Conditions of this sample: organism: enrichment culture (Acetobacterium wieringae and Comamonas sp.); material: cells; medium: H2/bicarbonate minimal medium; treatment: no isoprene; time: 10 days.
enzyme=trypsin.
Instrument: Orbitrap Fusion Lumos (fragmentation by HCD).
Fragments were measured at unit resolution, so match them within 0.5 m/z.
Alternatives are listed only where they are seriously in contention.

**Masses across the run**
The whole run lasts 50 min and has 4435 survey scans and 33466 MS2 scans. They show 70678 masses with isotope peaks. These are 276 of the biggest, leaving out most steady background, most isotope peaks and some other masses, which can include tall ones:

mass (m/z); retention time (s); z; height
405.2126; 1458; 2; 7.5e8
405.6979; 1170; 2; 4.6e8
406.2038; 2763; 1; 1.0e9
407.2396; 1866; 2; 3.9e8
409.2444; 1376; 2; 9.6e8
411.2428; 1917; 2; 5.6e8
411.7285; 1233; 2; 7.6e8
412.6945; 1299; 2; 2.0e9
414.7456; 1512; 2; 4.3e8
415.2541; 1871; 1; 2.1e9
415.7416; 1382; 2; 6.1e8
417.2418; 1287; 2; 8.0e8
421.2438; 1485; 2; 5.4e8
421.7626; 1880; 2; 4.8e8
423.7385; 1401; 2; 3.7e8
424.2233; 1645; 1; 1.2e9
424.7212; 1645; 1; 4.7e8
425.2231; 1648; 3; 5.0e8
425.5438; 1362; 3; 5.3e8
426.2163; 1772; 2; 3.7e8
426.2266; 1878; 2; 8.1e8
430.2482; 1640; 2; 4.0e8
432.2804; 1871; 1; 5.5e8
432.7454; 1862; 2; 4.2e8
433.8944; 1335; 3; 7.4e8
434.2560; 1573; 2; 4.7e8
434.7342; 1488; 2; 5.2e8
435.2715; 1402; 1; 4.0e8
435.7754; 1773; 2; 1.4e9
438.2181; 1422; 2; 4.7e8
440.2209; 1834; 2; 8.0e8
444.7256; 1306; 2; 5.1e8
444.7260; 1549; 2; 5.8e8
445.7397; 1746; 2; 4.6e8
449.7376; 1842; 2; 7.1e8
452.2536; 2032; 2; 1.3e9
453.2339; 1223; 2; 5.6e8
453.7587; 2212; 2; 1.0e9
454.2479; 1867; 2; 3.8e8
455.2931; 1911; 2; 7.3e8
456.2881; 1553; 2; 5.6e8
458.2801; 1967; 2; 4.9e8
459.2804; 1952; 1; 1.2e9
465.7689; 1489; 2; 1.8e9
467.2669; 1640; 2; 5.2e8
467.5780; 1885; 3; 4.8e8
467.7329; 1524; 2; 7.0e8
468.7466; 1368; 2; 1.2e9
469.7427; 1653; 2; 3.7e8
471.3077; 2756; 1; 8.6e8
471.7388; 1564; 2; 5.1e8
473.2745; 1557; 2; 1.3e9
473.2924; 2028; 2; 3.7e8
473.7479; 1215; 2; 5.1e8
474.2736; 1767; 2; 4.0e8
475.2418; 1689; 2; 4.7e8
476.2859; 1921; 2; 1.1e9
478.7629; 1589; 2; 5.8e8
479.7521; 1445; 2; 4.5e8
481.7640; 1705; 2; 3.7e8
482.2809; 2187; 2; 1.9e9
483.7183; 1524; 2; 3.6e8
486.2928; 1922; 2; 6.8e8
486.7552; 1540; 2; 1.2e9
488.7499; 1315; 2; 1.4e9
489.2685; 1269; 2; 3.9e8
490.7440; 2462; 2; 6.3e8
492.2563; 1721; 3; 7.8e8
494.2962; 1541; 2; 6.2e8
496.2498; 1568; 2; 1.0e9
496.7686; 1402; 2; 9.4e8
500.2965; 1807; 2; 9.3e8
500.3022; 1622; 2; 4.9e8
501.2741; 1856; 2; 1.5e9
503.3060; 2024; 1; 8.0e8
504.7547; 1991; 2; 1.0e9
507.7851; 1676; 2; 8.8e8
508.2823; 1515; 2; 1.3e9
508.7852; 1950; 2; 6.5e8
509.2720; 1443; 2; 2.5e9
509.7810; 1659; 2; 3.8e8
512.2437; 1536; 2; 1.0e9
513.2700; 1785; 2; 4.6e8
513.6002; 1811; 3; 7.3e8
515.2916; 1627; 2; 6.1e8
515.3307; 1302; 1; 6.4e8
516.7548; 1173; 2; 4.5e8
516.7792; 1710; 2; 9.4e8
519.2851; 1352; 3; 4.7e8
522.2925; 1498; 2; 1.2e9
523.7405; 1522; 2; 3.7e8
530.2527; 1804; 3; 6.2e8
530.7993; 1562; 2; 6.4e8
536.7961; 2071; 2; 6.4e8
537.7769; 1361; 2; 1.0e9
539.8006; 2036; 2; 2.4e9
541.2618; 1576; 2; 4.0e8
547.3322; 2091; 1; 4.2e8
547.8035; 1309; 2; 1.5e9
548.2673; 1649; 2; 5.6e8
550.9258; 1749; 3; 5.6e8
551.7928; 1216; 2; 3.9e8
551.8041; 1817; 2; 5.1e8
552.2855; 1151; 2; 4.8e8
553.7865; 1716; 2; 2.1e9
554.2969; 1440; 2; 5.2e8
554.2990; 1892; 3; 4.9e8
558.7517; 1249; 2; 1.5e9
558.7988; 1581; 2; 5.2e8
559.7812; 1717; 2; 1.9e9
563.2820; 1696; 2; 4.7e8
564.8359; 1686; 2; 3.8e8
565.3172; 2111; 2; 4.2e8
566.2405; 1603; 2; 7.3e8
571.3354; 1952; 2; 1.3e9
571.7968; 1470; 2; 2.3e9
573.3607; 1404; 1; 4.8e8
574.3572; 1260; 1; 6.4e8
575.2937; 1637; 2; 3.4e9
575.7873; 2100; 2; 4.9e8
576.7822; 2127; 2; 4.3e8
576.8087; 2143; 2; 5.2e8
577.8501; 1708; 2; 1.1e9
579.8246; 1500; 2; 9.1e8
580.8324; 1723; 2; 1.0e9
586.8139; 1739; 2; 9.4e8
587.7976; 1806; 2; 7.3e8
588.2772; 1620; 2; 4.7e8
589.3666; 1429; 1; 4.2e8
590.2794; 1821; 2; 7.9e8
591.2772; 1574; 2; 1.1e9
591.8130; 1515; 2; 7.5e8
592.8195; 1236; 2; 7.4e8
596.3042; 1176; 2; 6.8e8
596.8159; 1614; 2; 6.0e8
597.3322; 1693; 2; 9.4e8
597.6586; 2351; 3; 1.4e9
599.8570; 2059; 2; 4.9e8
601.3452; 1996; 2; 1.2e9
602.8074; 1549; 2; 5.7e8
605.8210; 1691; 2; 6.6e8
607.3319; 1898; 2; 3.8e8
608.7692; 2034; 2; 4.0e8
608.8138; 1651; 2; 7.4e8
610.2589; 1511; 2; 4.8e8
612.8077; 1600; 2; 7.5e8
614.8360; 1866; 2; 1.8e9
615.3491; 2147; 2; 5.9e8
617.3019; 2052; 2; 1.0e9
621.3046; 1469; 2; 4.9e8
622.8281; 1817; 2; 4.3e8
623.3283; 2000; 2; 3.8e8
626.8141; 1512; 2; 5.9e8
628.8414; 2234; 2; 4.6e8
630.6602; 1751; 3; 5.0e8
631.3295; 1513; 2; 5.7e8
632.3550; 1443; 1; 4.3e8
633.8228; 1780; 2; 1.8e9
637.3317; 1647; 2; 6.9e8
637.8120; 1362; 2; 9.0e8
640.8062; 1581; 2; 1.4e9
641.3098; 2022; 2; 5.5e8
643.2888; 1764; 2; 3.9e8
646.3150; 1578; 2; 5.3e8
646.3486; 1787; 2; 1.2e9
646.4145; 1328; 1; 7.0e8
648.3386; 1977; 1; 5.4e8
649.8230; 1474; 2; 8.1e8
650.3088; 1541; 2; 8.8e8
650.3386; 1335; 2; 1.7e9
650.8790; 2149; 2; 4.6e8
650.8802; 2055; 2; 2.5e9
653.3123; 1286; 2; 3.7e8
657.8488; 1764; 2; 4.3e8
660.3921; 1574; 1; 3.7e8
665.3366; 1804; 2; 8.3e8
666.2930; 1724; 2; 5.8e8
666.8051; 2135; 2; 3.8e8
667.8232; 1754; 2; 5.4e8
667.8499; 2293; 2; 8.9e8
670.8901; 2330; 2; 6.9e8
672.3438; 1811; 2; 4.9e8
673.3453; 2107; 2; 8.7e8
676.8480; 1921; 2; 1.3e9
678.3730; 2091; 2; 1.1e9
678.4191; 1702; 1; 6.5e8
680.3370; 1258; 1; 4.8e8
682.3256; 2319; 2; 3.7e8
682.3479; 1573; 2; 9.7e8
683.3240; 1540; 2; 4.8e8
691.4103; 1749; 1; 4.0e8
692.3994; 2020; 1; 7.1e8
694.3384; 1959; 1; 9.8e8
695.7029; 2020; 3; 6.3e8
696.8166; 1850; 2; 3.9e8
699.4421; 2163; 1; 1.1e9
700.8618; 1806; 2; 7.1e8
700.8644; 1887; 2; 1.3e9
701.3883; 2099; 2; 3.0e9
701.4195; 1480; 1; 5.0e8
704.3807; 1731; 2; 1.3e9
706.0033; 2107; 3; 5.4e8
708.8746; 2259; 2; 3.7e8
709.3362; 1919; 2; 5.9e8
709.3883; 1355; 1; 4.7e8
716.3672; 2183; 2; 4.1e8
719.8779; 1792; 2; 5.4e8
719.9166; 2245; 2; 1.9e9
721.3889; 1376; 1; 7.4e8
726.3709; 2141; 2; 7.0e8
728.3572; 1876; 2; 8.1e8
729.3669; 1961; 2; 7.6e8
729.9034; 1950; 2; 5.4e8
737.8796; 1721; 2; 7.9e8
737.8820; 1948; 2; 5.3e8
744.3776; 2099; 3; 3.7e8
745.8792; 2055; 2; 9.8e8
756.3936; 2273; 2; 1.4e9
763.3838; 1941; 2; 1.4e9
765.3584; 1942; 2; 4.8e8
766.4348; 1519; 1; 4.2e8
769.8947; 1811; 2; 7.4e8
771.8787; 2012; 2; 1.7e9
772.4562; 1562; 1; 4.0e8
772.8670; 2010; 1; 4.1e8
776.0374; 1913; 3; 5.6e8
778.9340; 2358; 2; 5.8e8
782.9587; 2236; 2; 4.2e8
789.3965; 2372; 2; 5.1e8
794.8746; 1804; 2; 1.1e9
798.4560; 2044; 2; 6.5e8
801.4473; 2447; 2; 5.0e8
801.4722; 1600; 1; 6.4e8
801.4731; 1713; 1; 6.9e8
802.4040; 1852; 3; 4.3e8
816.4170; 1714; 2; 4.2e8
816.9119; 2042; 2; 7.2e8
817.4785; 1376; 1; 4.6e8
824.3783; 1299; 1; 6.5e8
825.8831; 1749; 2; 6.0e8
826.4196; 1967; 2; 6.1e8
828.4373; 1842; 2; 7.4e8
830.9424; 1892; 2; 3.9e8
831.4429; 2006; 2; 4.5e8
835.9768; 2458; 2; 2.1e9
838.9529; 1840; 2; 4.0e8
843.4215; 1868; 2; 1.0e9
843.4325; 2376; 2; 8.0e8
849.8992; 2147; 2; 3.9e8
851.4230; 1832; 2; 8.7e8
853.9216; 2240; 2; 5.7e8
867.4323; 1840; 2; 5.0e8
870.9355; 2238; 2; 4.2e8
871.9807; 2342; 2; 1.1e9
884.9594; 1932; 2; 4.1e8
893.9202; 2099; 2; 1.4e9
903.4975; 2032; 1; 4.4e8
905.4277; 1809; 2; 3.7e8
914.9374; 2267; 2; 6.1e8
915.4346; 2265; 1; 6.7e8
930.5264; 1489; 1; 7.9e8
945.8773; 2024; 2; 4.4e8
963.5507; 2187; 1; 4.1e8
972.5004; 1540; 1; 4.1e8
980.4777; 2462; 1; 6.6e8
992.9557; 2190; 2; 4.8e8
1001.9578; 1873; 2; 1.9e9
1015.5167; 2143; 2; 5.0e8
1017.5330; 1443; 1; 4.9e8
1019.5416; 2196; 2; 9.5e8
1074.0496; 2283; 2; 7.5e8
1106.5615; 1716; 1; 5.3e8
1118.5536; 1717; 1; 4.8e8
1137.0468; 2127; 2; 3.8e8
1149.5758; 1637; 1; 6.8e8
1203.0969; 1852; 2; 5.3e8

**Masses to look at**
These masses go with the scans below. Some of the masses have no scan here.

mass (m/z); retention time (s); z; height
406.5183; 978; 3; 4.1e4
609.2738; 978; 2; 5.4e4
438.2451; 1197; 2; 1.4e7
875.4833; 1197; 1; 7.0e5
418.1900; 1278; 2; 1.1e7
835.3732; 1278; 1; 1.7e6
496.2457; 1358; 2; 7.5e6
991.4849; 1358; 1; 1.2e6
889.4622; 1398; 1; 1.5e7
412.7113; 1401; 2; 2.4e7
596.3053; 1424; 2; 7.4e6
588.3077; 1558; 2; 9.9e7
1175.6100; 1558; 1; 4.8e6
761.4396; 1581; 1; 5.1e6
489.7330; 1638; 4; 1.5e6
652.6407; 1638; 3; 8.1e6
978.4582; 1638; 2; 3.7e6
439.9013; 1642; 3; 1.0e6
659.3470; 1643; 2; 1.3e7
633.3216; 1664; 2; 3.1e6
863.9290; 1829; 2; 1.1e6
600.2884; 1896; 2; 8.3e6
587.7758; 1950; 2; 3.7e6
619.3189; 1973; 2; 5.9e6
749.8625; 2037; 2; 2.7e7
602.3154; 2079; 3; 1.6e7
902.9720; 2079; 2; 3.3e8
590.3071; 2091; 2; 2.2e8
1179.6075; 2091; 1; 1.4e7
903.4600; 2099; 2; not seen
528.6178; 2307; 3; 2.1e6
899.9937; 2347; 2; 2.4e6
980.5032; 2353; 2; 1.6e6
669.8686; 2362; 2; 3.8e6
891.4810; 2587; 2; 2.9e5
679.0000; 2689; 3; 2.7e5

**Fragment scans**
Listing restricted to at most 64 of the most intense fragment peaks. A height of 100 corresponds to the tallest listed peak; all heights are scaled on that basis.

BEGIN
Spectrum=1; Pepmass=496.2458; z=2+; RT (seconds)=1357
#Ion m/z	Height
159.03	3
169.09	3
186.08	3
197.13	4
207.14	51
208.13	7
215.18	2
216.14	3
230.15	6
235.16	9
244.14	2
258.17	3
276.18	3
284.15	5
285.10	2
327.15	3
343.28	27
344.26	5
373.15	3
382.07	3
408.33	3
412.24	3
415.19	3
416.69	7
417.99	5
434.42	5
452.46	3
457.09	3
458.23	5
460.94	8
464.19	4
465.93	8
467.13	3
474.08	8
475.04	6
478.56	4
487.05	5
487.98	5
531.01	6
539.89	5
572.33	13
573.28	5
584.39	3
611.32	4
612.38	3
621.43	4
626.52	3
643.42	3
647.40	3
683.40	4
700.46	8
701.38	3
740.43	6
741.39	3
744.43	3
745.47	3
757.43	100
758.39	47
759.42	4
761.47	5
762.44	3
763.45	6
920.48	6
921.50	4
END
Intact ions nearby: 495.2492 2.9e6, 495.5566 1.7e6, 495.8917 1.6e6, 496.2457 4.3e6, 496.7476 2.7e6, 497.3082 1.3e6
Fragment annotation:
| m/z | ion |
|---|---|
| 343.28 | y3 +PVK |
| 458.23 | y4 +D |
| 572.33 | y5 +N |
| 700.46 | y6 +Q |
| 757.43 | y7 +G |
| 920.48 | y8 +Y |
| 235.16 | b2 +AY |
| 683.40 | y6-NH3 |
| 740.43 | y7-NH3 |
| 207.14 | a2 |
| 573.28 | y5 iso1 |
| 701.38 | y6 iso1 |
| 741.39 | y7-NH3 iso1 |
| 758.39 | y7 iso1 |
| 921.50 | y8 iso1 |
Proposed peptide: AYGQNDPVK
Probability correct: 99%

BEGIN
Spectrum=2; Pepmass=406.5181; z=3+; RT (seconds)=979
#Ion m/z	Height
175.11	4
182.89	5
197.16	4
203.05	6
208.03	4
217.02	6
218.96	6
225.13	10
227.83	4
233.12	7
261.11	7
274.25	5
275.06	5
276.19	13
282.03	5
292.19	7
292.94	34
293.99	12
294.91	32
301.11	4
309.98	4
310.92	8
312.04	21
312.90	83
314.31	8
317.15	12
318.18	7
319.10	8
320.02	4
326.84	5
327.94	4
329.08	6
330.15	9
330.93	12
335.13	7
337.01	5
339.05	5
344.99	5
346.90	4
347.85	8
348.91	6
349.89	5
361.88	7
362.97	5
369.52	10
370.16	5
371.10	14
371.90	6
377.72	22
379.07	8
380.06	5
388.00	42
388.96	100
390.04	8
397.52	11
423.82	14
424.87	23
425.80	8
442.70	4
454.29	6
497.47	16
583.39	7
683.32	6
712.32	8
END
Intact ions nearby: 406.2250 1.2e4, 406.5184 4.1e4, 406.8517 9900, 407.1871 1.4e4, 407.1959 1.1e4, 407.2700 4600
Fragment annotation:
| m/z | ion |
|---|---|
| 175.11 | y1 +R |
| 317.15 | y3 +AA |
| 454.29 | y4 +H |
| 583.39 | y5 +E |
| 712.32 | y6 +E |
| 312.90 | y8^3 +SH |
| 497.47 | y9^2 +G |
| 377.72 | y10^3 +H |
| 225.13 | b2 +SH |
| 282.03 | b3 +G |
| 347.85 | y6-H2O^2 |
| 197.16 | a2 |
Proposed peptide: SHGSHEEHAAR
Probability correct: 90%

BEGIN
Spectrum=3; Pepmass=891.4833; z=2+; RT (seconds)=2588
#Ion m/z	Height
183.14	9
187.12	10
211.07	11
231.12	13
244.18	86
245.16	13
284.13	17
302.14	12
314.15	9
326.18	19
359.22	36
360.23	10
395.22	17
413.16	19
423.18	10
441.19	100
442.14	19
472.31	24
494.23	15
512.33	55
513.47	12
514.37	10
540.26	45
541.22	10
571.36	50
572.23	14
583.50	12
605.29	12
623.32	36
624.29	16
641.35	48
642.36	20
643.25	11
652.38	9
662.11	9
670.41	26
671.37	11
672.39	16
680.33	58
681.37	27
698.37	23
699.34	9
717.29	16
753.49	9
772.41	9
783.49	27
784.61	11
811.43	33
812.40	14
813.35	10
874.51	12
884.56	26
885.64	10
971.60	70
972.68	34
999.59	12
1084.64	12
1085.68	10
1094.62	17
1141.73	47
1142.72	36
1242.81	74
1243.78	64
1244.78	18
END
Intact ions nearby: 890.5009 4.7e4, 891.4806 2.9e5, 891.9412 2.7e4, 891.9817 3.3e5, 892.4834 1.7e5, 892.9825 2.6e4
Fragment annotation:
| m/z | ion |
|---|---|
| 244.18 | y2 +PK |
| 359.22 | y3 +D |
| 472.31 | y4 +I |
| 571.36 | y5 +V |
| 670.41 | y6 +V |
| 783.49 | y7 +L |
| 884.56 | y8 +T |
| 971.60 | y9 +S |
| 1084.64 | y10 +L |
| 1141.73 | y11 +G |
| 1242.81 | y12 +T |
| 211.07 | b2 +(pyro)-QV |
| 326.18 | b3 +D |
| 441.19 | b4 +D |
| 540.26 | b5 +V |
| 641.35 | b6 +T |
| 698.37 | b7 +G |
| 811.43 | b8 +L |
| 999.59 | b10 +ST |
| 652.38 | y6-H2O |
| 423.18 | b4-H2O |
| 623.32 | b6-H2O |
| 680.33 | b7-H2O |
| 1094.62 | b11-H2O |
| 183.14 | a2 |
| 413.16 | a4 |
| 360.23 | y3 iso1 |
| 442.14 | b4 iso1 |
| 541.22 | b5 iso1 |
| 572.23 | y5 iso1 |
| 642.36 | b6 iso1 |
| 671.37 | y6 iso1 |
| 699.34 | b7 iso1 |
| 784.61 | y7 iso1 |
| 812.40 | b8 iso1 |
| 885.64 | y8 iso1 |
| 972.68 | y9 iso1 |
| 1085.68 | y10 iso1 |
| 1142.72 | y11 iso1 |
| 1243.78 | y12 iso1 |
Proposed peptide: (pyro)-QVDDVTGLSTLVVIDPK
Probability correct: 99%

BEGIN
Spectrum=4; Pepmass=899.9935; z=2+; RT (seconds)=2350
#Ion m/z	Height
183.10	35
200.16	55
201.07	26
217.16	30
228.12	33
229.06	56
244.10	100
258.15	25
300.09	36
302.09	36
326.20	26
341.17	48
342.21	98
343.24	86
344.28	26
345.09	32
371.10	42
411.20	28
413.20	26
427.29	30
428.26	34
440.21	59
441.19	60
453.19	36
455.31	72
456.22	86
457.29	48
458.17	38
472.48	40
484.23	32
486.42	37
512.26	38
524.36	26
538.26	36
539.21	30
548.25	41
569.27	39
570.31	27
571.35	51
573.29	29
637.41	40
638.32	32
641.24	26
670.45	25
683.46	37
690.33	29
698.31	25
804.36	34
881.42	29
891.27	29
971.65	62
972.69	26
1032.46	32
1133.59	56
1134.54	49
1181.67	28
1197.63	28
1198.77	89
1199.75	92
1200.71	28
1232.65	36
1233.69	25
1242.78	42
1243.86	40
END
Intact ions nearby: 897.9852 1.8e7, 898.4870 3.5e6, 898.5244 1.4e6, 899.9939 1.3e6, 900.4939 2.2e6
Compared with scan 3, this peptide measures about 17.02 Da heavier. Shared peaks include scan 3's y2, y4, y5, y6, y9 and y12. Shifted by that mass: that scan's b2 to 228.12.
Fragment annotation:
| m/z | ion |
|---|---|
| 244.10 | y2 +PK |
| 472.48 | y4 +ID |
| 571.35 | y5 +V |
| 670.45 | y6 +V |
| 971.65 | y9 +STL |
| 486.42 | y9^2 |
| 1242.78 | y12 +TGL |
| 228.12 | b2 +QV |
| 326.20 | b3-NH3 |
| 440.21 | b4-H2O |
| 441.19 | b4-NH3 |
| 641.24 | b6-NH3 |
| 698.31 | b7-NH3 |
| 200.16 | a2 |
| 891.27 | parent-H2O^2 |
| 972.69 | y9 iso1 |
| 1243.86 | y12 iso1 |
Proposed peptide: QVDDVTGLSTLVVIDPK
Probability correct: 99%

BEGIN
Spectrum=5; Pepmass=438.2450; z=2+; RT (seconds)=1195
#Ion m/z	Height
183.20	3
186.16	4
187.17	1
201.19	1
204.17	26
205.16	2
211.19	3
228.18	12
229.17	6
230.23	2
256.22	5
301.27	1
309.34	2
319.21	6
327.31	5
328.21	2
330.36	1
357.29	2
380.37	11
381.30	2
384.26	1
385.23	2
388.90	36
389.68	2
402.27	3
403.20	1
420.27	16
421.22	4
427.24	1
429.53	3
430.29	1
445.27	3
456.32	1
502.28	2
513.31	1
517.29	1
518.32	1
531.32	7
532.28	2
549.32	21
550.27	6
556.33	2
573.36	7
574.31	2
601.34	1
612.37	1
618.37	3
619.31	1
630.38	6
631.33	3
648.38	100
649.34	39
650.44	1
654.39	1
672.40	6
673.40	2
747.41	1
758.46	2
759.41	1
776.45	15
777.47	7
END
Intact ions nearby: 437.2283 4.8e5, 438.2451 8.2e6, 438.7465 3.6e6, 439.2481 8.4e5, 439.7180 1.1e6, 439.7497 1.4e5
Fragment annotation:
| m/z | ion |
|---|---|
| 204.17 | y2 +GK |
| 319.21 | y3 +D |
| 420.27 | y4 +T |
| 549.32 | y5 +E |
| 648.38 | y6 +V |
| 776.45 | y7 +K |
| 388.90 | y7^2 |
| 228.18 | b2 +VK |
| 327.31 | b3 +V |
| 672.40 | b6 +ETD |
| 186.16 | y2-H2O |
| 402.27 | y4-H2O |
| 531.32 | y5-H2O |
| 630.38 | y6-H2O |
| 211.19 | b2-NH3 |
| 421.22 | y4 iso1 |
| 550.27 | y5 iso1 |
| 649.34 | y6 iso1 |
| 673.40 | b6 iso1 |
| 777.47 | y7 iso1 |
Proposed peptide: VKVETDGK
Probability correct: 99%

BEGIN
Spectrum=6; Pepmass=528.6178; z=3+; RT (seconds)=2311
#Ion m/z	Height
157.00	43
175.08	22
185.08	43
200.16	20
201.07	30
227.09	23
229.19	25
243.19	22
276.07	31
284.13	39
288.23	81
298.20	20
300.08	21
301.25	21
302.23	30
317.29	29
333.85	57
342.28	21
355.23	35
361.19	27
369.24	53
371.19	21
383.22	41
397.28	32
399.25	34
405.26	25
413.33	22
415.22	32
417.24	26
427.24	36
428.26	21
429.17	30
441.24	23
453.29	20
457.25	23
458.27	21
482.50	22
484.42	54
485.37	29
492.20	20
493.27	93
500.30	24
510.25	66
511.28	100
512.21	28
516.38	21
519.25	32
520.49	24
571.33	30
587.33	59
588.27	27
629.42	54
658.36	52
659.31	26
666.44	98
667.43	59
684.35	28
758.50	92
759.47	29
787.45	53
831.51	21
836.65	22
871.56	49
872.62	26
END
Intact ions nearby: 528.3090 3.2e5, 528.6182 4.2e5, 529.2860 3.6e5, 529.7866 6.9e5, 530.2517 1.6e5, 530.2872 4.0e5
Fragment annotation: no ion series assigned
Proposed peptide: no peptide assigned

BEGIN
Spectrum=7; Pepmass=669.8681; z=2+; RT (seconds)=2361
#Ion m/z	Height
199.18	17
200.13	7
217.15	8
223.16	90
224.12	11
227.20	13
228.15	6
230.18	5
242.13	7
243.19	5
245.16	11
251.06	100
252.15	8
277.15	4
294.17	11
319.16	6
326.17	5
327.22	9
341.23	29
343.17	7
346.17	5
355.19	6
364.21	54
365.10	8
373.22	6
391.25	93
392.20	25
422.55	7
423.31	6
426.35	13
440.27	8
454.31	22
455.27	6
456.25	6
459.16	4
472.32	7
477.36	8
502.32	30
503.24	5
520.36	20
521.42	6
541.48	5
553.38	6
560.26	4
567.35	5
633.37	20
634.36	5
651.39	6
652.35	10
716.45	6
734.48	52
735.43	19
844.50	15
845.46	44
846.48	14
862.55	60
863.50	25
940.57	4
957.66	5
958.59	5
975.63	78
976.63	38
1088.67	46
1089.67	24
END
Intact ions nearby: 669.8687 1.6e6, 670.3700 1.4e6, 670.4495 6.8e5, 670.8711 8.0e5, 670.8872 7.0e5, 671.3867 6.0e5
Fragment annotation:
| m/z | ion |
|---|---|
| 294.17 | y2 +FK |
| 391.25 | y3 +P |
| 520.36 | y4 +E |
| 633.37 | y5 +L |
| 734.48 | y6 +T |
| 862.55 | y7 +Q |
| 975.63 | y8 +L |
| 1088.67 | y9 +L |
| 251.06 | b2 +SY |
| 364.21 | b3 +L |
| 477.36 | b4 +L |
| 277.15 | y2-NH3 |
| 373.22 | y3-H2O |
| 502.32 | y4-H2O |
| 716.45 | y6-H2O |
| 844.50 | y7-H2O |
| 845.46 | y7-NH3 |
| 957.66 | y8-H2O |
| 958.59 | y8-NH3 |
| 346.17 | b3-H2O |
| 223.16 | a2 |
| 365.10 | b3 iso1 |
| 392.20 | y3 iso1 |
| 521.42 | y4 iso1 |
| 634.36 | y5 iso1 |
| 735.43 | y6 iso1 |
| 846.48 | y7-NH3 iso1 |
| 863.50 | y7 iso1 |
| 976.63 | y8 iso1 |
| 1089.67 | y9 iso1 |
Proposed peptide: SYLLQTLEPFK
Probability correct: 99%

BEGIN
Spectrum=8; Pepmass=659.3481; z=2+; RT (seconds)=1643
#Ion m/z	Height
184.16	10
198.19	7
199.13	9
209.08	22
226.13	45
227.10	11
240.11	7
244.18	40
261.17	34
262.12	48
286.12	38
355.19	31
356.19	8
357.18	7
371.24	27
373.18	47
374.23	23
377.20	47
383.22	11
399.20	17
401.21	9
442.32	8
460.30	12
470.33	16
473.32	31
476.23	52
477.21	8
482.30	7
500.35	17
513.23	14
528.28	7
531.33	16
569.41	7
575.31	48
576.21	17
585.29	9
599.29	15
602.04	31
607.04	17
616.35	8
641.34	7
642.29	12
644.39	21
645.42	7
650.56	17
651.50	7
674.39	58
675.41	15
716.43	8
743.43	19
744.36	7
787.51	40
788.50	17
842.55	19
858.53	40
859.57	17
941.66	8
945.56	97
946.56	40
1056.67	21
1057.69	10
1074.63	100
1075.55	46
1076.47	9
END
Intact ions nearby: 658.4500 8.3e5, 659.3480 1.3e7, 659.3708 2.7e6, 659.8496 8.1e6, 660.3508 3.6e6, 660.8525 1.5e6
Fragment annotation:
| m/z | ion |
|---|---|
| 262.12 | y2 +DK |
| 377.20 | y3 +D |
| 476.23 | y4 +V |
| 575.31 | y5 +V |
| 674.39 | y6 +V |
| 787.51 | y7 +I |
| 858.53 | y8 +A |
| 945.56 | y9 +S |
| 473.32 | y9^2 |
| 1074.63 | y10 +E |
| 602.04 | y11^2 +K |
| 244.18 | b2 +DK |
| 373.18 | b3 +E |
| 460.30 | b4 +S |
| 531.33 | b5 +A |
| 644.39 | b6 +I |
| 743.43 | b7 +V |
| 842.55 | b8 +V |
| 941.66 | b9 +V |
| 1056.67 | b10 +D |
| 226.13 | b2-H2O |
| 355.19 | b3-H2O |
| 442.32 | b4-H2O |
| 513.23 | b5-H2O |
| 616.35 | a6 |
| 650.56 | parent-H2O^2 |
| 477.21 | y4 iso1 |
| 576.21 | y5 iso1 |
| 645.42 | b6 iso1 |
| 675.41 | y6 iso1 |
| 744.36 | b7 iso1 |
| 788.50 | y7 iso1 |
| 859.57 | y8 iso1 |
| 946.56 | y9 iso1 |
| 1057.69 | b10 iso1 |
| 1075.55 | y10 iso1 |
Proposed peptide: DKESAIVVVDDK
Probability correct: 99%

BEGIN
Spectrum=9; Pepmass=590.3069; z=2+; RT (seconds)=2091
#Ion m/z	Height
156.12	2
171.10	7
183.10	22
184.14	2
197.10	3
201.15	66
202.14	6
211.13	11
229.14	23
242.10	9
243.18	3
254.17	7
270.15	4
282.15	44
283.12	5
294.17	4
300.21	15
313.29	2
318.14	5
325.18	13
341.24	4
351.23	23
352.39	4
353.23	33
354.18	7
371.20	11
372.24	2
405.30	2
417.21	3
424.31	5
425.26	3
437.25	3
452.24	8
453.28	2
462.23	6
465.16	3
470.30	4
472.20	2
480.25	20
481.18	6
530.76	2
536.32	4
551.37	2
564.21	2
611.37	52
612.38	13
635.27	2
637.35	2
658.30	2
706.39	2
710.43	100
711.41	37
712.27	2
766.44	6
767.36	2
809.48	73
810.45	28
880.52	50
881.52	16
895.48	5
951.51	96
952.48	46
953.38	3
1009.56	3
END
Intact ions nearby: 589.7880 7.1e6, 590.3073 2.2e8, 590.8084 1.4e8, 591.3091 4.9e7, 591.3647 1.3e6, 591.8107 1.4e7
Fragment annotation:
| m/z | ion |
|---|---|
| 294.17 | y2 +FK |
| 351.23 | y3 +G |
| 480.25 | y4 +E |
| 611.37 | y5 +M |
| 710.43 | y6 +V |
| 809.48 | y7 +V |
| 405.30 | y7^2 |
| 880.52 | y8 +A |
| 951.51 | y9 +A |
| 229.14 | b2 +EV |
| 300.21 | b3 +A |
| 371.20 | b4 +A |
| 470.30 | b5 +V |
| 462.23 | y4-H2O |
| 211.13 | b2-H2O |
| 282.15 | b3-H2O |
| 353.23 | b4-H2O |
| 452.24 | b5-H2O |
| 551.37 | b6-H2O |
| 201.15 | a2 |
| 352.39 | y3 iso1 |
| 372.24 | b4 iso1 |
| 453.28 | b5-H2O iso1 |
| 481.18 | y4 iso1 |
| 612.38 | y5 iso1 |
| 711.41 | y6 iso1 |
| 810.45 | y7 iso1 |
| 881.52 | y8 iso1 |
| 952.48 | y9 iso1 |
Proposed peptide: EVAAVVMEGFK
Probability correct: 99%

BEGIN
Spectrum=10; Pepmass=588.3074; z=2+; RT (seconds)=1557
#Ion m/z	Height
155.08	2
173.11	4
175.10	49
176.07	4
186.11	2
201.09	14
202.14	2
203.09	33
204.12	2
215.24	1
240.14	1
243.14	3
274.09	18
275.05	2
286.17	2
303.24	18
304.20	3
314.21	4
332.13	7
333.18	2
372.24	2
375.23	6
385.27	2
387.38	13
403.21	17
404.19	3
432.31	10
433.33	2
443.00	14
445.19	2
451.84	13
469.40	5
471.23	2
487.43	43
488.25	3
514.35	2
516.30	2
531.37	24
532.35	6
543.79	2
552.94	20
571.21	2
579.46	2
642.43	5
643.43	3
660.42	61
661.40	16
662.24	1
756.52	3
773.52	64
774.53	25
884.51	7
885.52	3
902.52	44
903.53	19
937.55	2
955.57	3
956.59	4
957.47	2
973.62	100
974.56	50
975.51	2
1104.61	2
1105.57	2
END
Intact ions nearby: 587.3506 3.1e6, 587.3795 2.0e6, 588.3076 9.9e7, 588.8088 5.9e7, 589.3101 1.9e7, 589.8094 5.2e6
Fragment annotation:
| m/z | ion |
|---|---|
| 303.24 | y2 +KR |
| 432.31 | y3 +E |
| 531.37 | y4 +V |
| 660.42 | y5 +E |
| 773.52 | y6 +I |
| 387.38 | y6^2 |
| 902.52 | y7 +E |
| 451.84 | y7^2 |
| 973.62 | y8 +A |
| 487.43 | y8^2 |
| 1104.61 | y9 +M |
| 552.94 | y9^2 |
| 203.09 | b2 +AM |
| 274.09 | b3 +A |
| 403.21 | b4 +E |
| 516.30 | b5 +I |
| 514.35 | y4-NH3 |
| 642.43 | y5-H2O |
| 756.52 | y6-NH3 |
| 884.51 | y7-H2O |
| 443.00 | y7-H2O^2 |
| 955.57 | y8-H2O |
| 956.59 | y8-NH3 |
| 375.23 | a4 |
| 175.10 | a2 or y1 |
| 579.46 | parent-H2O^2 |
| 404.19 | b4 iso1 |
| 433.33 | y3 iso1 |
| 532.35 | y4 iso1 |
| 661.40 | y5 iso1 |
| 774.53 | y6 iso1 |
| 903.53 | y7 iso1 |
| 957.47 | y8-NH3 iso1 |
| 974.56 | y8 iso1 |
Proposed peptide: AMAEIEVEKR
Probability correct: 99%

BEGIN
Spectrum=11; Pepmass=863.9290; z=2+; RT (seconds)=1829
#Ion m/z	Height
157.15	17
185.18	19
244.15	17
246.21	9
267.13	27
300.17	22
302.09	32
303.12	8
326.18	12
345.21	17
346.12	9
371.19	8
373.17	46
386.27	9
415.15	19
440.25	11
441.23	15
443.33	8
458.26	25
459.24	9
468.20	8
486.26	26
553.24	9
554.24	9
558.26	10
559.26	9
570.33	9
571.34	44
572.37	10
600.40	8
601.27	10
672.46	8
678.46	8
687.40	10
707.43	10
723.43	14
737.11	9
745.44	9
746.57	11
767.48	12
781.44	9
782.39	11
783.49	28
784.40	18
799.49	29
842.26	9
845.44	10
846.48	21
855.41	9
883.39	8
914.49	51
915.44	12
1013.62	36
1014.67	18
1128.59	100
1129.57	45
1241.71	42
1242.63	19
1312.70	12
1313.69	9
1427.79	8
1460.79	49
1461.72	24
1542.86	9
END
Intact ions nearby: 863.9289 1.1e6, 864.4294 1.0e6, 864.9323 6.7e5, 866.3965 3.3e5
Fragment annotation:
| m/z | ion |
|---|---|
| 246.21 | y2 +VK |
| 345.21 | y3 +V |
| 571.34 | y5 +PE |
| 799.49 | y7 +NN |
| 914.49 | y8 +D |
| 1013.62 | y9 +V |
| 1128.59 | y10 +D |
| 1241.71 | y11 +I |
| 1312.70 | y12 +A |
| 1427.79 | y13 +D |
| 1542.86 | y14 +D |
| 185.18 | b2 +IA |
| 300.17 | b3 +D |
| 415.15 | b4 +D |
| 486.26 | b5 +A |
| 781.44 | y7-H2O |
| 782.39 | y7-NH3 |
| 468.20 | b5-H2O |
| 157.15 | a2 |
| 458.26 | a5 |
| 572.37 | y5 iso1 |
| 915.44 | y8 iso1 |
| 1014.67 | y9 iso1 |
| 1129.57 | y10 iso1 |
| 1242.63 | y11 iso1 |
| 1313.69 | y12 iso1 |
Proposed peptide: IADDAIDVDNNPEVVK
Probability correct: 99%

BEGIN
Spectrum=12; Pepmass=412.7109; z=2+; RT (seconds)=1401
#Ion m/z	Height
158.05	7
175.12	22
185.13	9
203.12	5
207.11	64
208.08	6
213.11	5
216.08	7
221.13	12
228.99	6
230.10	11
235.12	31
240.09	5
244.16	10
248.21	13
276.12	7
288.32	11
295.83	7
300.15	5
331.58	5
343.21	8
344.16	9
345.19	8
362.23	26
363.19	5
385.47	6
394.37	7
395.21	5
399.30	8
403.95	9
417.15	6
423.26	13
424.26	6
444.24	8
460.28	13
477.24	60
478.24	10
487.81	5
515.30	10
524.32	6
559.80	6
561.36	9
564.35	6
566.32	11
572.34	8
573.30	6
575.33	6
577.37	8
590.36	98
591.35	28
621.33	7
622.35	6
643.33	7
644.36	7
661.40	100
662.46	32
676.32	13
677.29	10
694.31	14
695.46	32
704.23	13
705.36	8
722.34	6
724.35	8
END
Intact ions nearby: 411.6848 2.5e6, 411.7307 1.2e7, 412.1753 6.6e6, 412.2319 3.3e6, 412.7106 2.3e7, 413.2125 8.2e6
Fragment annotation:
| m/z | ion |
|---|---|
| 248.21 | y2 +TK |
| 362.23 | y3 +N |
| 477.24 | y4 +D |
| 590.36 | y5 +I |
| 661.40 | y6 +A |
| 235.12 | b2 +YA |
| 577.37 | b5 +IDN |
| 460.28 | y4-NH3 |
| 572.34 | y5-H2O |
| 643.33 | y6-H2O |
| 207.11 | a2 |
| 230.10 | y2-H2O or y4-H2O^2 |
| 403.95 | parent-H2O^2 |
| 363.19 | y3 iso1 |
| 478.24 | y4 iso1 |
| 591.35 | y5 iso1 |
| 662.46 | y6 iso1 |
Proposed peptide: YAIDNTK
Probability correct: 98%

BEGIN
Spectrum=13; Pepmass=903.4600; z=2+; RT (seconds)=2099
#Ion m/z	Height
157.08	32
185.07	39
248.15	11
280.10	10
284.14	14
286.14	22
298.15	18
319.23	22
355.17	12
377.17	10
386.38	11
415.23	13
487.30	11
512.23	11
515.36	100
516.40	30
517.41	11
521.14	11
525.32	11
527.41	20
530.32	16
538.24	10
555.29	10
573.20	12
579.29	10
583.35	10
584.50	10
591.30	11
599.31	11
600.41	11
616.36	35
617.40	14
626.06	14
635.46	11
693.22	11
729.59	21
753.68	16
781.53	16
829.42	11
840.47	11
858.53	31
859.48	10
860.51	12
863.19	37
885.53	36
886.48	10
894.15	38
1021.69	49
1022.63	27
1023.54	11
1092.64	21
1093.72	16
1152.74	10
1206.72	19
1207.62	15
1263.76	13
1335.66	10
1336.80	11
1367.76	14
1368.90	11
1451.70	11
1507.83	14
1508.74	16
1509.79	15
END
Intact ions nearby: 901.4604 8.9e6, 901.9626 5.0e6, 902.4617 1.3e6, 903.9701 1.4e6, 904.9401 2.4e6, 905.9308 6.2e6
Fragment annotation:
| m/z | ion |
|---|---|
| 319.23 | y3 +TAK |
| 515.36 | y5 +PV |
| 616.36 | y6 +T |
| 729.59 | y7 +L |
| 858.53 | y8 +E |
| 1021.69 | y9 +Y |
| 1092.64 | y10 +A |
| 1207.62 | y11 +N(deam) |
| 1336.80 | y12 +E |
| 1451.70 | y13 +D |
| 1508.74 | y14 +G |
| 185.07 | b2 +AI |
| 298.15 | b3 +L |
| 355.17 | b4 +G |
| 599.31 | b6 +DE |
| 840.47 | y8-H2O |
| 157.08 | a2 |
| 894.15 | parent-H2O^2 |
| 516.40 | y5 iso1 |
| 617.40 | y6 iso1 |
| 859.48 | y8 iso1 |
| 1022.63 | y9 iso1 |
| 1093.72 | y10 iso1 |
| 1509.79 | y14 iso1 |
Proposed peptide: AILGDEN(deam)AYELTPVTAK
Probability correct: 85%

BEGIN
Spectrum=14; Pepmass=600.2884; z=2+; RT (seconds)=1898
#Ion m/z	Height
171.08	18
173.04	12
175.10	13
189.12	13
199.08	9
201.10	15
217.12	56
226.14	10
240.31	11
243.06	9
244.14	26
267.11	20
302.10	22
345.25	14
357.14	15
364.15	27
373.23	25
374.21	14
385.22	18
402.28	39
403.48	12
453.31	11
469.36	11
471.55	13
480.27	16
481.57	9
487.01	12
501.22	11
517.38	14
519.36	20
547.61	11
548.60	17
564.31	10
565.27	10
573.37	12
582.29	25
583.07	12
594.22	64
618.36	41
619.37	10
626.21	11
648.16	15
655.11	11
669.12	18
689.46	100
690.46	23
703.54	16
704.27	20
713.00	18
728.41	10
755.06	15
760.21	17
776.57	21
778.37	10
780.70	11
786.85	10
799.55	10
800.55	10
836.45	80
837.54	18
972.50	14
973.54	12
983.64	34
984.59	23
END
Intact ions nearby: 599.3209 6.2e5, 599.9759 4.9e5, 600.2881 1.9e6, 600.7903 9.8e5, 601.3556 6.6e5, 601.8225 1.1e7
Fragment annotation:
| m/z | ion |
|---|---|
| 175.10 | y1 +R |
| 402.28 | y4 +AGV |
| 517.38 | y5 +D |
| 618.36 | y6 +T |
| 689.46 | y7 +A |
| 345.25 | y7^2 |
| 836.45 | y8 +F |
| 983.64 | y9 +F |
| 217.12 | b2 +SE |
| 364.15 | b3 +F |
| 582.29 | b5 +FA |
| 385.22 | y4-NH3 |
| 199.08 | b2-H2O |
| 564.31 | b5-H2O |
| 189.12 | a2 |
| 403.48 | y4 iso1 |
| 619.37 | y6 iso1 |
| 690.46 | y7 iso1 |
| 837.54 | y8 iso1 |
| 984.59 | y9 iso1 |
Proposed peptide: SEFFATDAGVR
Probability correct: 99%

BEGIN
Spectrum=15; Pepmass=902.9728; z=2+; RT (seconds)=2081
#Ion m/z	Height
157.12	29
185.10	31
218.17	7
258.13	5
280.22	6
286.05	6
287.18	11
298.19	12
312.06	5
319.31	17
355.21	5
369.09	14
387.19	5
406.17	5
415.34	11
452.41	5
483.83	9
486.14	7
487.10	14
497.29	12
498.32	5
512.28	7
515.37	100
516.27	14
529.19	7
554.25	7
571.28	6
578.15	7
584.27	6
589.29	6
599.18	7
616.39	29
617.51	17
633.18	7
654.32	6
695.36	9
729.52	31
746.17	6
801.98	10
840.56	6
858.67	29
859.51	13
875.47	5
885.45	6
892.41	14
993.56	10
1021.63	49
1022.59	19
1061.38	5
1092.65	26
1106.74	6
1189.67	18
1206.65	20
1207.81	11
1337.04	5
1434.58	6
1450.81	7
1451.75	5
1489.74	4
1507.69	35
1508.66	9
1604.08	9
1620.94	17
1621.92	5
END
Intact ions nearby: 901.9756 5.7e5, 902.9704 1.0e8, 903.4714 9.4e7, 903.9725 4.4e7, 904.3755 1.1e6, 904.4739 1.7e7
Relative to scan 13, the neutral mass is about 0.97 Da lighter. The peaks in common include scan 13's b3, b4, y3, y5, y6, y7, y9 and y10.
Fragment annotation:
| m/z | ion |
|---|---|
| 218.17 | y2 +AK |
| 319.31 | y3 +T |
| 515.37 | y5 +PV |
| 616.39 | y6 +T |
| 729.52 | y7 +L |
| 1021.63 | y9 +YE |
| 1092.65 | y10 +A |
| 1206.65 | y11 +N |
| 1450.81 | y13 +DE |
| 1507.69 | y14 +G |
| 1620.94 | y15 +L |
| 185.10 | b2 +AI |
| 298.19 | b3 +L |
| 355.21 | b4 +G |
| 1189.67 | b11 |
| 497.29 | y5-H2O |
| 840.56 | y8-H2O |
| 1489.74 | y14-H2O |
| 801.98 | y15-H2O^2 |
| 280.22 | b3-H2O |
| 452.41 | b5-H2O |
| 695.36 | b7-H2O |
| 157.12 | a2 |
| 571.28 | a6 |
| 858.67 | y8 or y16-H2O^2 |
| 516.27 | y5 iso1 |
| 1022.59 | y9 iso1 |
| 1207.81 | y11 iso1 |
| 1451.75 | y13 iso1 |
| 1508.66 | y14 iso1 |
| 1621.92 | y15 iso1 |
Proposed peptide: AILGDENAYELTPVTAK
Probability correct: 99%

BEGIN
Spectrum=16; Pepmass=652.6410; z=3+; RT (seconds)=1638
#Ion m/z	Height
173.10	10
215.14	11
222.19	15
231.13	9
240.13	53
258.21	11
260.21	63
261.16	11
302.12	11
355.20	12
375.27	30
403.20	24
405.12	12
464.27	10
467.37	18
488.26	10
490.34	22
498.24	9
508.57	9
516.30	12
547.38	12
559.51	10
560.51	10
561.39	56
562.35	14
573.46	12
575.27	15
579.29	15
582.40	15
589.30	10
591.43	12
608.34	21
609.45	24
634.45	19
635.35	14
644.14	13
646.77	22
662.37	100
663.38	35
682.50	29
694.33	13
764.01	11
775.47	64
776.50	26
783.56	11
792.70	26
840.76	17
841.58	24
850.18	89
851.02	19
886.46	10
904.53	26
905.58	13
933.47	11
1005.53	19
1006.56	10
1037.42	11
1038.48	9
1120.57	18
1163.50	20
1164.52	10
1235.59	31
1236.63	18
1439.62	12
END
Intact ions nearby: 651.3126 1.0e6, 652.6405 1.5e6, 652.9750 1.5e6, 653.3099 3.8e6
Fragment annotation:
| m/z | ion |
|---|---|
| 260.21 | y2 +LK |
| 375.27 | y3 +D |
| 490.34 | y4 +D |
| 561.39 | y5 +A |
| 662.37 | y6 +T |
| 775.47 | y7 +L |
| 904.53 | y8 +E |
| 1005.53 | y9 +T |
| 1120.57 | y10 +D |
| 1235.59 | y11 +D |
| 682.50 | y12^2 +K |
| 764.01 | y13^2 +Y |
| 792.70 | y14^2 +G |
| 850.18 | y15^2 +N(deam) |
| 258.21 | b2 +EK |
| 591.43 | b10^2 |
| 886.46 | y8-H2O |
| 240.13 | b2-H2O |
| 355.20 | b3-H2O |
| 575.27 | b5-H2O |
| 933.47 | b8-H2O |
| 467.37 | b8-H2O^2 |
| 1163.50 | b10-H2O |
| 582.40 | b10-H2O^2 |
| 646.77 | parent-H2O^3 |
| 562.35 | y5 iso1 |
| 663.38 | y6 iso1 |
| 776.50 | y7 iso1 |
| 1006.56 | y9 iso1 |
| 1164.52 | b10-H2O iso1 |
| 1236.63 | y11 iso1 |
Proposed peptide: EKN(deam)GYKDDTELTADDLK
Probability correct: 95%

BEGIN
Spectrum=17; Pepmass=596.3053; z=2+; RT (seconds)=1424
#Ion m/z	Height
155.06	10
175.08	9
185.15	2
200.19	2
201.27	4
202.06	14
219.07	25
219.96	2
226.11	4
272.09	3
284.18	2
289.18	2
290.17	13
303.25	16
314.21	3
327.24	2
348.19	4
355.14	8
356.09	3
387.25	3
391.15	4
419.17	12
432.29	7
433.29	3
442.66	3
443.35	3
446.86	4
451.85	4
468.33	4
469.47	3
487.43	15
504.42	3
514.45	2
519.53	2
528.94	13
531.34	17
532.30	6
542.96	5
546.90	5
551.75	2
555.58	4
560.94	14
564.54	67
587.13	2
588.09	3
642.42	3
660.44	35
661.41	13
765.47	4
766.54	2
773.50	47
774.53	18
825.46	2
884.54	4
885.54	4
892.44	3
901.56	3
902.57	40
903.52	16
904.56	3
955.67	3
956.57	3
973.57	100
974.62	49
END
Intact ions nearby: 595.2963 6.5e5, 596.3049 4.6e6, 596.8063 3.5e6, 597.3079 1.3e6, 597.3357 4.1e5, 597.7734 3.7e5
Compared with scan 10, this peptide measures about 16.00 Da heavier. Recurring here: scan 10's y4, y5, y6, y6^2, y7, y7^2, y8 and y8^2. Moved by the same mass, divided by the ion's charge: that scan's b2 to 219.07, b3 to 290.17, b4 to 419.17, b5 to 532.30, y9^2 to 560.94.
Fragment annotation:
| m/z | ion |
|---|---|
| 175.08 | y1 +R |
| 303.25 | y2 +K |
| 432.29 | y3 +E |
| 531.34 | y4 +V |
| 660.44 | y5 +E |
| 773.50 | y6 +I |
| 387.25 | y6^2 |
| 902.57 | y7 +E |
| 451.85 | y7^2 |
| 973.57 | y8 +A |
| 487.43 | y8^2 |
| 560.94 | y9^2 +M(ox) |
| 219.07 | b2 +AM(ox) |
| 290.17 | b3 +A |
| 419.17 | b4 +E |
| 532.30 | b5 +I |
| 642.42 | y5-H2O |
| 884.54 | y7-H2O |
| 202.06 | b2-NH3 |
| 272.09 | b3-H2O |
| 391.15 | a4 |
| 774.53 | y6 iso1 |
| 903.52 | y7 iso1 |
| 974.62 | y8 iso1 |
Proposed peptide: AM(ox)AEIEVEKR
Probability correct: 99%

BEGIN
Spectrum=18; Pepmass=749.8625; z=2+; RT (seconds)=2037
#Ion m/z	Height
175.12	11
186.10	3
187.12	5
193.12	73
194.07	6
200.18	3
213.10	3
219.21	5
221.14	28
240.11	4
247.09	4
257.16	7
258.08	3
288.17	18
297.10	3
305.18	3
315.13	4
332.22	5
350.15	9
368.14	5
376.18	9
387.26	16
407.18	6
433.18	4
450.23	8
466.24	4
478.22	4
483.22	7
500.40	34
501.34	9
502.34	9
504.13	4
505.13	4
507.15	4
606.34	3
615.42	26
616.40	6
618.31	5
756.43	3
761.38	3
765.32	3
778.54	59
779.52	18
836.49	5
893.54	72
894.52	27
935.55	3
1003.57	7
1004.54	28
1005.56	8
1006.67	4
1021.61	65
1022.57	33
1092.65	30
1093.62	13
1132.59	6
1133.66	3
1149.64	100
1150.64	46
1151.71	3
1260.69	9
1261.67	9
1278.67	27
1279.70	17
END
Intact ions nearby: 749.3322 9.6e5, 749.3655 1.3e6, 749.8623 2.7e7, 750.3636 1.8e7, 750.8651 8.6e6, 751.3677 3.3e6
Fragment annotation:
| m/z | ion |
|---|---|
| 175.12 | y1 +R |
| 288.17 | y2 +L |
| 387.26 | y3 +V |
| 500.40 | y4 +L |
| 615.42 | y5 +D |
| 778.54 | y6 +Y |
| 893.54 | y7 +D |
| 1021.61 | y8 +Q |
| 1092.65 | y9 +A |
| 1149.64 | y10 +G |
| 1278.67 | y11 +E |
| 221.14 | b2 +GY |
| 350.15 | b3 +E |
| 407.18 | b4 +G |
| 478.22 | b5 +A |
| 606.34 | b6 +Q |
| 761.38 | y6-NH3 |
| 1003.57 | y8-H2O |
| 1004.54 | y8-NH3 |
| 502.34 | y8-H2O^2 |
| 1132.59 | y10-NH3 |
| 1260.69 | y11-H2O |
| 1261.67 | y11-NH3 |
| 332.22 | b3-H2O |
| 193.12 | a2 |
| 450.23 | a5 |
| 501.34 | y4 iso1 |
| 616.40 | y5 iso1 |
| 779.52 | y6 iso1 |
| 894.52 | y7 iso1 |
| 1005.56 | y8-NH3 iso1 |
| 1022.57 | y8 iso1 |
| 1093.62 | y9 iso1 |
| 1133.66 | y10-NH3 iso1 |
| 1150.64 | y10 iso1 |
| 1279.70 | y11 iso1 |
Proposed peptide: GYEGAQDYDLVLR
Probability correct: 99%

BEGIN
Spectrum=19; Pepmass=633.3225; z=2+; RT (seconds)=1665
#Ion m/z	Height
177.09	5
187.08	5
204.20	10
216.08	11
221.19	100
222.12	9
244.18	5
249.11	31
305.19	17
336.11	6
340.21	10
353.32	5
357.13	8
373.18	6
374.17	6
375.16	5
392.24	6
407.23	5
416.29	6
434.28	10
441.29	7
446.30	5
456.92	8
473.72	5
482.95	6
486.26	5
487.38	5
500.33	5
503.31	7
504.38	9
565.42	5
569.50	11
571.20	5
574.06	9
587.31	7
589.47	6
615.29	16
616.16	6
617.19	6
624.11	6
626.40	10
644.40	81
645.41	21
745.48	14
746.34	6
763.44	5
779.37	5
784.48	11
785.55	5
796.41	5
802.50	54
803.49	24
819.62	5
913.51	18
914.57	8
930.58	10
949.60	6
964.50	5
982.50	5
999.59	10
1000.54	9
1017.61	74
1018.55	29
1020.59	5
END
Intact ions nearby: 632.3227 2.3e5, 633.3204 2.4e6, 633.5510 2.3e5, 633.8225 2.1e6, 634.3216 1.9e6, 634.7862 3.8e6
Fragment annotation:
| m/z | ion |
|---|---|
| 204.20 | y2 +GK |
| 305.19 | y3 +T |
| 434.28 | y4 +E |
| 644.40 | y6 +PL |
| 745.48 | y7 +T |
| 802.50 | y8 +G |
| 930.58 | y9 +Q |
| 1017.61 | y10 +S |
| 249.11 | b2 +TF |
| 336.11 | b3 +S |
| 187.08 | y2-NH3 |
| 416.29 | y4-H2O |
| 626.40 | y6-H2O |
| 784.48 | y8-H2O |
| 913.51 | y9-NH3 |
| 999.59 | y10-H2O |
| 574.06 | y11-H2O^2 |
| 446.30 | b4-H2O |
| 503.31 | b5-H2O |
| 504.38 | b5-NH3 |
| 221.19 | a2 |
| 645.41 | y6 iso1 |
| 746.34 | y7 iso1 |
| 803.49 | y8 iso1 |
| 914.57 | y9-NH3 iso1 |
| 1018.55 | y10 iso1 |
Proposed peptide: TFSQGTPLETGK
Probability correct: 99%

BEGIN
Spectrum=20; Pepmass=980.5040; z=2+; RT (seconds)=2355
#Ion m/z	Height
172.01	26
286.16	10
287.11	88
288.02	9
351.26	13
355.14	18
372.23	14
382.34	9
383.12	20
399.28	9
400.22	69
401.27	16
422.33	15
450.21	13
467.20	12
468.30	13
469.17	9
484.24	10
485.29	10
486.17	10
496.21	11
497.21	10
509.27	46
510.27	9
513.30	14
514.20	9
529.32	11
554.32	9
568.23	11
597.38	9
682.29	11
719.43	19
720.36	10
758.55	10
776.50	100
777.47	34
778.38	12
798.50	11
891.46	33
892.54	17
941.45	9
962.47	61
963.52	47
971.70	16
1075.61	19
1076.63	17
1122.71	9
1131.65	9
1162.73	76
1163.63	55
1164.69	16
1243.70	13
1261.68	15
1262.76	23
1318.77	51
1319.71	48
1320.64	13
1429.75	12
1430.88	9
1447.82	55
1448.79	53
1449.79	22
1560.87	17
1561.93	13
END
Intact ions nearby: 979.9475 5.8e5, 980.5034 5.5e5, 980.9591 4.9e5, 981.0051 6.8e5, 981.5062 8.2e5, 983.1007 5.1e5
Fragment annotation:
| m/z | ion |
|---|---|
| 351.26 | y3 +GFK |
| 422.33 | y4 +A |
| 509.27 | y5 +S |
| 719.43 | y7 +PI |
| 776.50 | y8 +G |
| 891.46 | y9 +D |
| 962.47 | y10 +A |
| 1075.61 | y11 +L |
| 1162.73 | y12 +S |
| 1261.68 | y13 +V |
| 1318.77 | y14 +G |
| 1447.82 | y15 +E |
| 1560.87 | y16 +I |
| 172.01 | b2 +NG |
| 287.11 | b3 +D |
| 400.22 | b4 +L |
| 513.30 | b5 +I |
| 798.50 | b8 +EGV |
| 1243.70 | y13-H2O |
| 1429.75 | y15-H2O |
| 382.34 | b4-H2O |
| 383.12 | b4-NH3 |
| 496.21 | b5-NH3 |
| 682.29 | b7-NH3 |
| 372.23 | a4 |
| 485.29 | a5 |
| 971.70 | parent-H2O^2 |
| 401.27 | b4 iso1 |
| 510.27 | y5 iso1 |
| 720.36 | y7 iso1 |
| 777.47 | y8 iso1 |
| 892.54 | y9 iso1 |
| 963.52 | y10 iso1 |
| 1163.63 | y12 iso1 |
| 1319.71 | y14 iso1 |
| 1430.88 | y15-H2O iso1 |
| 1448.79 | y15 iso1 |
| 1561.93 | y16 iso1 |
Proposed peptide: NGDLIEGVSLADGPISAGFK
Probability correct: 99%

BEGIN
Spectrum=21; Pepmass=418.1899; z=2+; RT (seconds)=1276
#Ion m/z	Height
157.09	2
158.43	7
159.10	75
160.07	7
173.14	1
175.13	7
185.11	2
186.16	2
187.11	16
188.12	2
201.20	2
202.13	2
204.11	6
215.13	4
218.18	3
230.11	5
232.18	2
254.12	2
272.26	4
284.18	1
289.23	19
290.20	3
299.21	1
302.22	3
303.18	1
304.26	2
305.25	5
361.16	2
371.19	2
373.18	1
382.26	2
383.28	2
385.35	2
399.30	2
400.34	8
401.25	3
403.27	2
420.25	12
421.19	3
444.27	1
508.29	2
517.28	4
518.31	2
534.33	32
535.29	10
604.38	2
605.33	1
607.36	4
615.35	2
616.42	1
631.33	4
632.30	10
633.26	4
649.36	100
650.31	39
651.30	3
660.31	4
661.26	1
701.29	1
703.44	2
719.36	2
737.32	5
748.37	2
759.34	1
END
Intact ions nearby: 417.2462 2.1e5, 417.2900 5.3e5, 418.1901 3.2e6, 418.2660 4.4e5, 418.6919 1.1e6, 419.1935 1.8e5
Fragment annotation:
| m/z | ion |
|---|---|
| 175.13 | y1 +R |
| 289.23 | y3 +GG |
| 420.25 | y4 +M |
| 534.33 | y5 +N |
| 649.36 | y6 +D |
| 187.11 | b2 +SV |
| 302.22 | b3 +D |
| 215.13 | y2-NH3 |
| 272.26 | y3-NH3 |
| 403.27 | y4-NH3 |
| 517.28 | y5-NH3 |
| 631.33 | y6-H2O |
| 632.30 | y6-NH3 |
| 159.10 | a2 |
| 421.19 | y4 iso1 |
| 518.31 | y5-NH3 iso1 |
| 535.29 | y5 iso1 |
| 633.26 | y6-NH3 iso1 |
| 650.31 | y6 iso1 |
Proposed peptide: SVDNMGGR
Probability correct: 99%

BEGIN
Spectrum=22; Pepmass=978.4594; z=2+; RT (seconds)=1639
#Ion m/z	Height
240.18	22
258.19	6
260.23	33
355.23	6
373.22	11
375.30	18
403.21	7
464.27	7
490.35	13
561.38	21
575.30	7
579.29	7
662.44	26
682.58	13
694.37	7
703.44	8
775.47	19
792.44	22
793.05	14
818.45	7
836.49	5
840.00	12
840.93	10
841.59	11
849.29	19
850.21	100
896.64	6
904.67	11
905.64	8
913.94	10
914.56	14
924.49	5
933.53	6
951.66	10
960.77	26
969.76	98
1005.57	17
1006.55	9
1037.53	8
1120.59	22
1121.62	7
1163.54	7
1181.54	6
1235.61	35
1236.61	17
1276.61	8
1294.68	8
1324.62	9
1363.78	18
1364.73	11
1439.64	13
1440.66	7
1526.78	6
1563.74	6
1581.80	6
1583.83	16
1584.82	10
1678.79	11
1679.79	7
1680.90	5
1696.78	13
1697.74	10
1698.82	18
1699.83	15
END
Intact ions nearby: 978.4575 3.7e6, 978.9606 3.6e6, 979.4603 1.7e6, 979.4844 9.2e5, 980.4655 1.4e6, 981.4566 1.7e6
Same neutral mass as scan 16, in a different charge state and at about the same time. Shared peaks include scan 16's y6, y7, y9, y10, y11, y12^2, y14^2 and y15^2.
Fragment annotation:
| m/z | ion |
|---|---|
| 260.23 | y2 +LK |
| 375.30 | y3 +D |
| 490.35 | y4 +D |
| 561.38 | y5 +A |
| 662.44 | y6 +T |
| 775.47 | y7 +L |
| 1005.57 | y9 +TE |
| 1120.59 | y10 +D |
| 1235.61 | y11 +D |
| 1363.78 | y12 +K |
| 682.58 | y12^2 |
| 1526.78 | y13 +Y |
| 1583.83 | y14 +G |
| 792.44 | y14^2 |
| 1698.82 | y15 +N(deam) |
| 850.21 | y15^2 |
| 913.94 | y16^2 +K |
| 258.19 | b2 +EK |
| 373.22 | b3 +N(deam) |
| 836.49 | b7 |
| 1181.54 | b10 +DTE |
| 1294.68 | b11 +L |
| 1581.80 | b14 +TAD |
| 1696.78 | b15 +D |
| 240.18 | b2-H2O |
| 355.23 | b3-H2O |
| 575.30 | b5-H2O |
| 703.44 | b6-H2O |
| 818.45 | b7-H2O |
| 933.53 | b8-H2O |
| 1163.54 | b10-H2O |
| 1276.61 | b11-H2O |
| 1563.74 | b14-H2O |
| 1678.79 | b15-H2O |
| 969.76 | parent-H2O^2 |
| 1006.55 | y9 iso1 |
| 1121.62 | y10 iso1 |
| 1236.61 | y11 iso1 |
| 1364.73 | y12 iso1 |
| 1584.82 | y14 iso1 |
| 1697.74 | b15 iso1 |
| 1699.83 | y15 iso1 |
Proposed peptide: EKN(deam)GYKDDTELTADDLK
Probability correct: 99%

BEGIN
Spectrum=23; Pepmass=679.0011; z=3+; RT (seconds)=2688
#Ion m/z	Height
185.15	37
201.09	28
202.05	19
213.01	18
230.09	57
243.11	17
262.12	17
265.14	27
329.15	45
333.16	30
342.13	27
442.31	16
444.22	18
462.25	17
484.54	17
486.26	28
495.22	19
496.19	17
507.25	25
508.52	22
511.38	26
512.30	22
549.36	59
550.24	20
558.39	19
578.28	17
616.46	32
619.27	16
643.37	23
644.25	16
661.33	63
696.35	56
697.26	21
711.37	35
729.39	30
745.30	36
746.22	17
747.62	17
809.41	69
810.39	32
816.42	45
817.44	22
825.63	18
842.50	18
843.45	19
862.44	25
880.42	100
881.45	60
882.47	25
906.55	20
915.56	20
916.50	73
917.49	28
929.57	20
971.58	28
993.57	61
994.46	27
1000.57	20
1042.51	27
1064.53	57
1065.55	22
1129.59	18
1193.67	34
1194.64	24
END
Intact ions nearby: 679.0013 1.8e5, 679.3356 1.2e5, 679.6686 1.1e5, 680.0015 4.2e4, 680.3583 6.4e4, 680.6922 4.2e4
Fragment annotation:
| m/z | ion |
|---|---|
| 262.12 | y2 +DK |
| 333.16 | y3 +A |
| 462.25 | y4 +E |
| 549.36 | y5 +S |
| 696.35 | y6 +M(ox) |
| 809.41 | y7 +L |
| 880.42 | y8 +A |
| 993.57 | y9 +I |
| 1064.53 | y10 +A |
| 1193.67 | y11 +E |
| 230.09 | b2 +ND |
| 329.15 | b3 +V |
| 729.39 | b7 |
| 842.50 | b8 +I |
| 971.58 | b9 +E |
| 486.26 | b9^2 |
| 1042.51 | b10 +A |
| 578.28 | b11^2 +I |
| 444.22 | y4-H2O |
| 862.44 | y8-H2O |
| 711.37 | b7-H2O |
| 661.33 | b13-H2O^2 |
| 550.24 | y5 iso1 |
| 697.26 | y6 iso1 |
| 810.39 | y7 iso1 |
| 881.45 | y8 iso1 |
| 994.46 | y9 iso1 |
| 1065.55 | y10 iso1 |
| 1194.64 | y11 iso1 |
Proposed peptide: NDVAESLIEAIALM(ox)SEADK
Probability correct: 99%

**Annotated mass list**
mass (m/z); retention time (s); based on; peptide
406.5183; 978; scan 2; SHGSHEEHAAR
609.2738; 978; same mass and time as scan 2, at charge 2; SHGSHEEHAAR
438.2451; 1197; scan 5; VKVETDGK
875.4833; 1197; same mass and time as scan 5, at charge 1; VKVETDGK
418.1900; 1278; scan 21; SVDNMGGR
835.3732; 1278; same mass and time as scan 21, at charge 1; SVDNMGGR
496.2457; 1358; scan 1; AYGQNDPVK
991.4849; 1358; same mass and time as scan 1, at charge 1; AYGQNDPVK
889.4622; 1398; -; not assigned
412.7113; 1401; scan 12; YAIDNTK
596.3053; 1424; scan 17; AM(ox)AEIEVEKR
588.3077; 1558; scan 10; AMAEIEVEKR
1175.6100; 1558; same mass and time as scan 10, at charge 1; AMAEIEVEKR
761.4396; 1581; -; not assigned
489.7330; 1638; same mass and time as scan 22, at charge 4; EKN(deam)GYKDDTELTADDLK
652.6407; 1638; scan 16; EKN(deam)GYKDDTELTADDLK
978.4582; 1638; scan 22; EKN(deam)GYKDDTELTADDLK
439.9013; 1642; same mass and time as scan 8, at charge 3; DKESAIVVVDDK
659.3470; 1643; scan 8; DKESAIVVVDDK
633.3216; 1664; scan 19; TFSQGTPLETGK
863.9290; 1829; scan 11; IADDAIDVDNNPEVVK
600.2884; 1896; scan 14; SEFFATDAGVR
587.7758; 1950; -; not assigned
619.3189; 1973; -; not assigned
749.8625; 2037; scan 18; GYEGAQDYDLVLR
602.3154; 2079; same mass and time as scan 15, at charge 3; AILGDENAYELTPVTAK
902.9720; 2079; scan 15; AILGDENAYELTPVTAK
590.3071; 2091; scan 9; EVAAVVMEGFK
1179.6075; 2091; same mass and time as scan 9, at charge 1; EVAAVVMEGFK
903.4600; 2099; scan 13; AILGDEN(deam)AYELTPVTAK
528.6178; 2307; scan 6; not assigned
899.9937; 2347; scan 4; QVDDVTGLSTLVVIDPK
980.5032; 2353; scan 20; NGDLIEGVSLADGPISAGFK
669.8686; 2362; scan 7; SYLLQTLEPFK
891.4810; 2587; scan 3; (pyro)-QVDDVTGLSTLVVIDPK
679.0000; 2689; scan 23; NDVAESLIEAIALM(ox)SEADK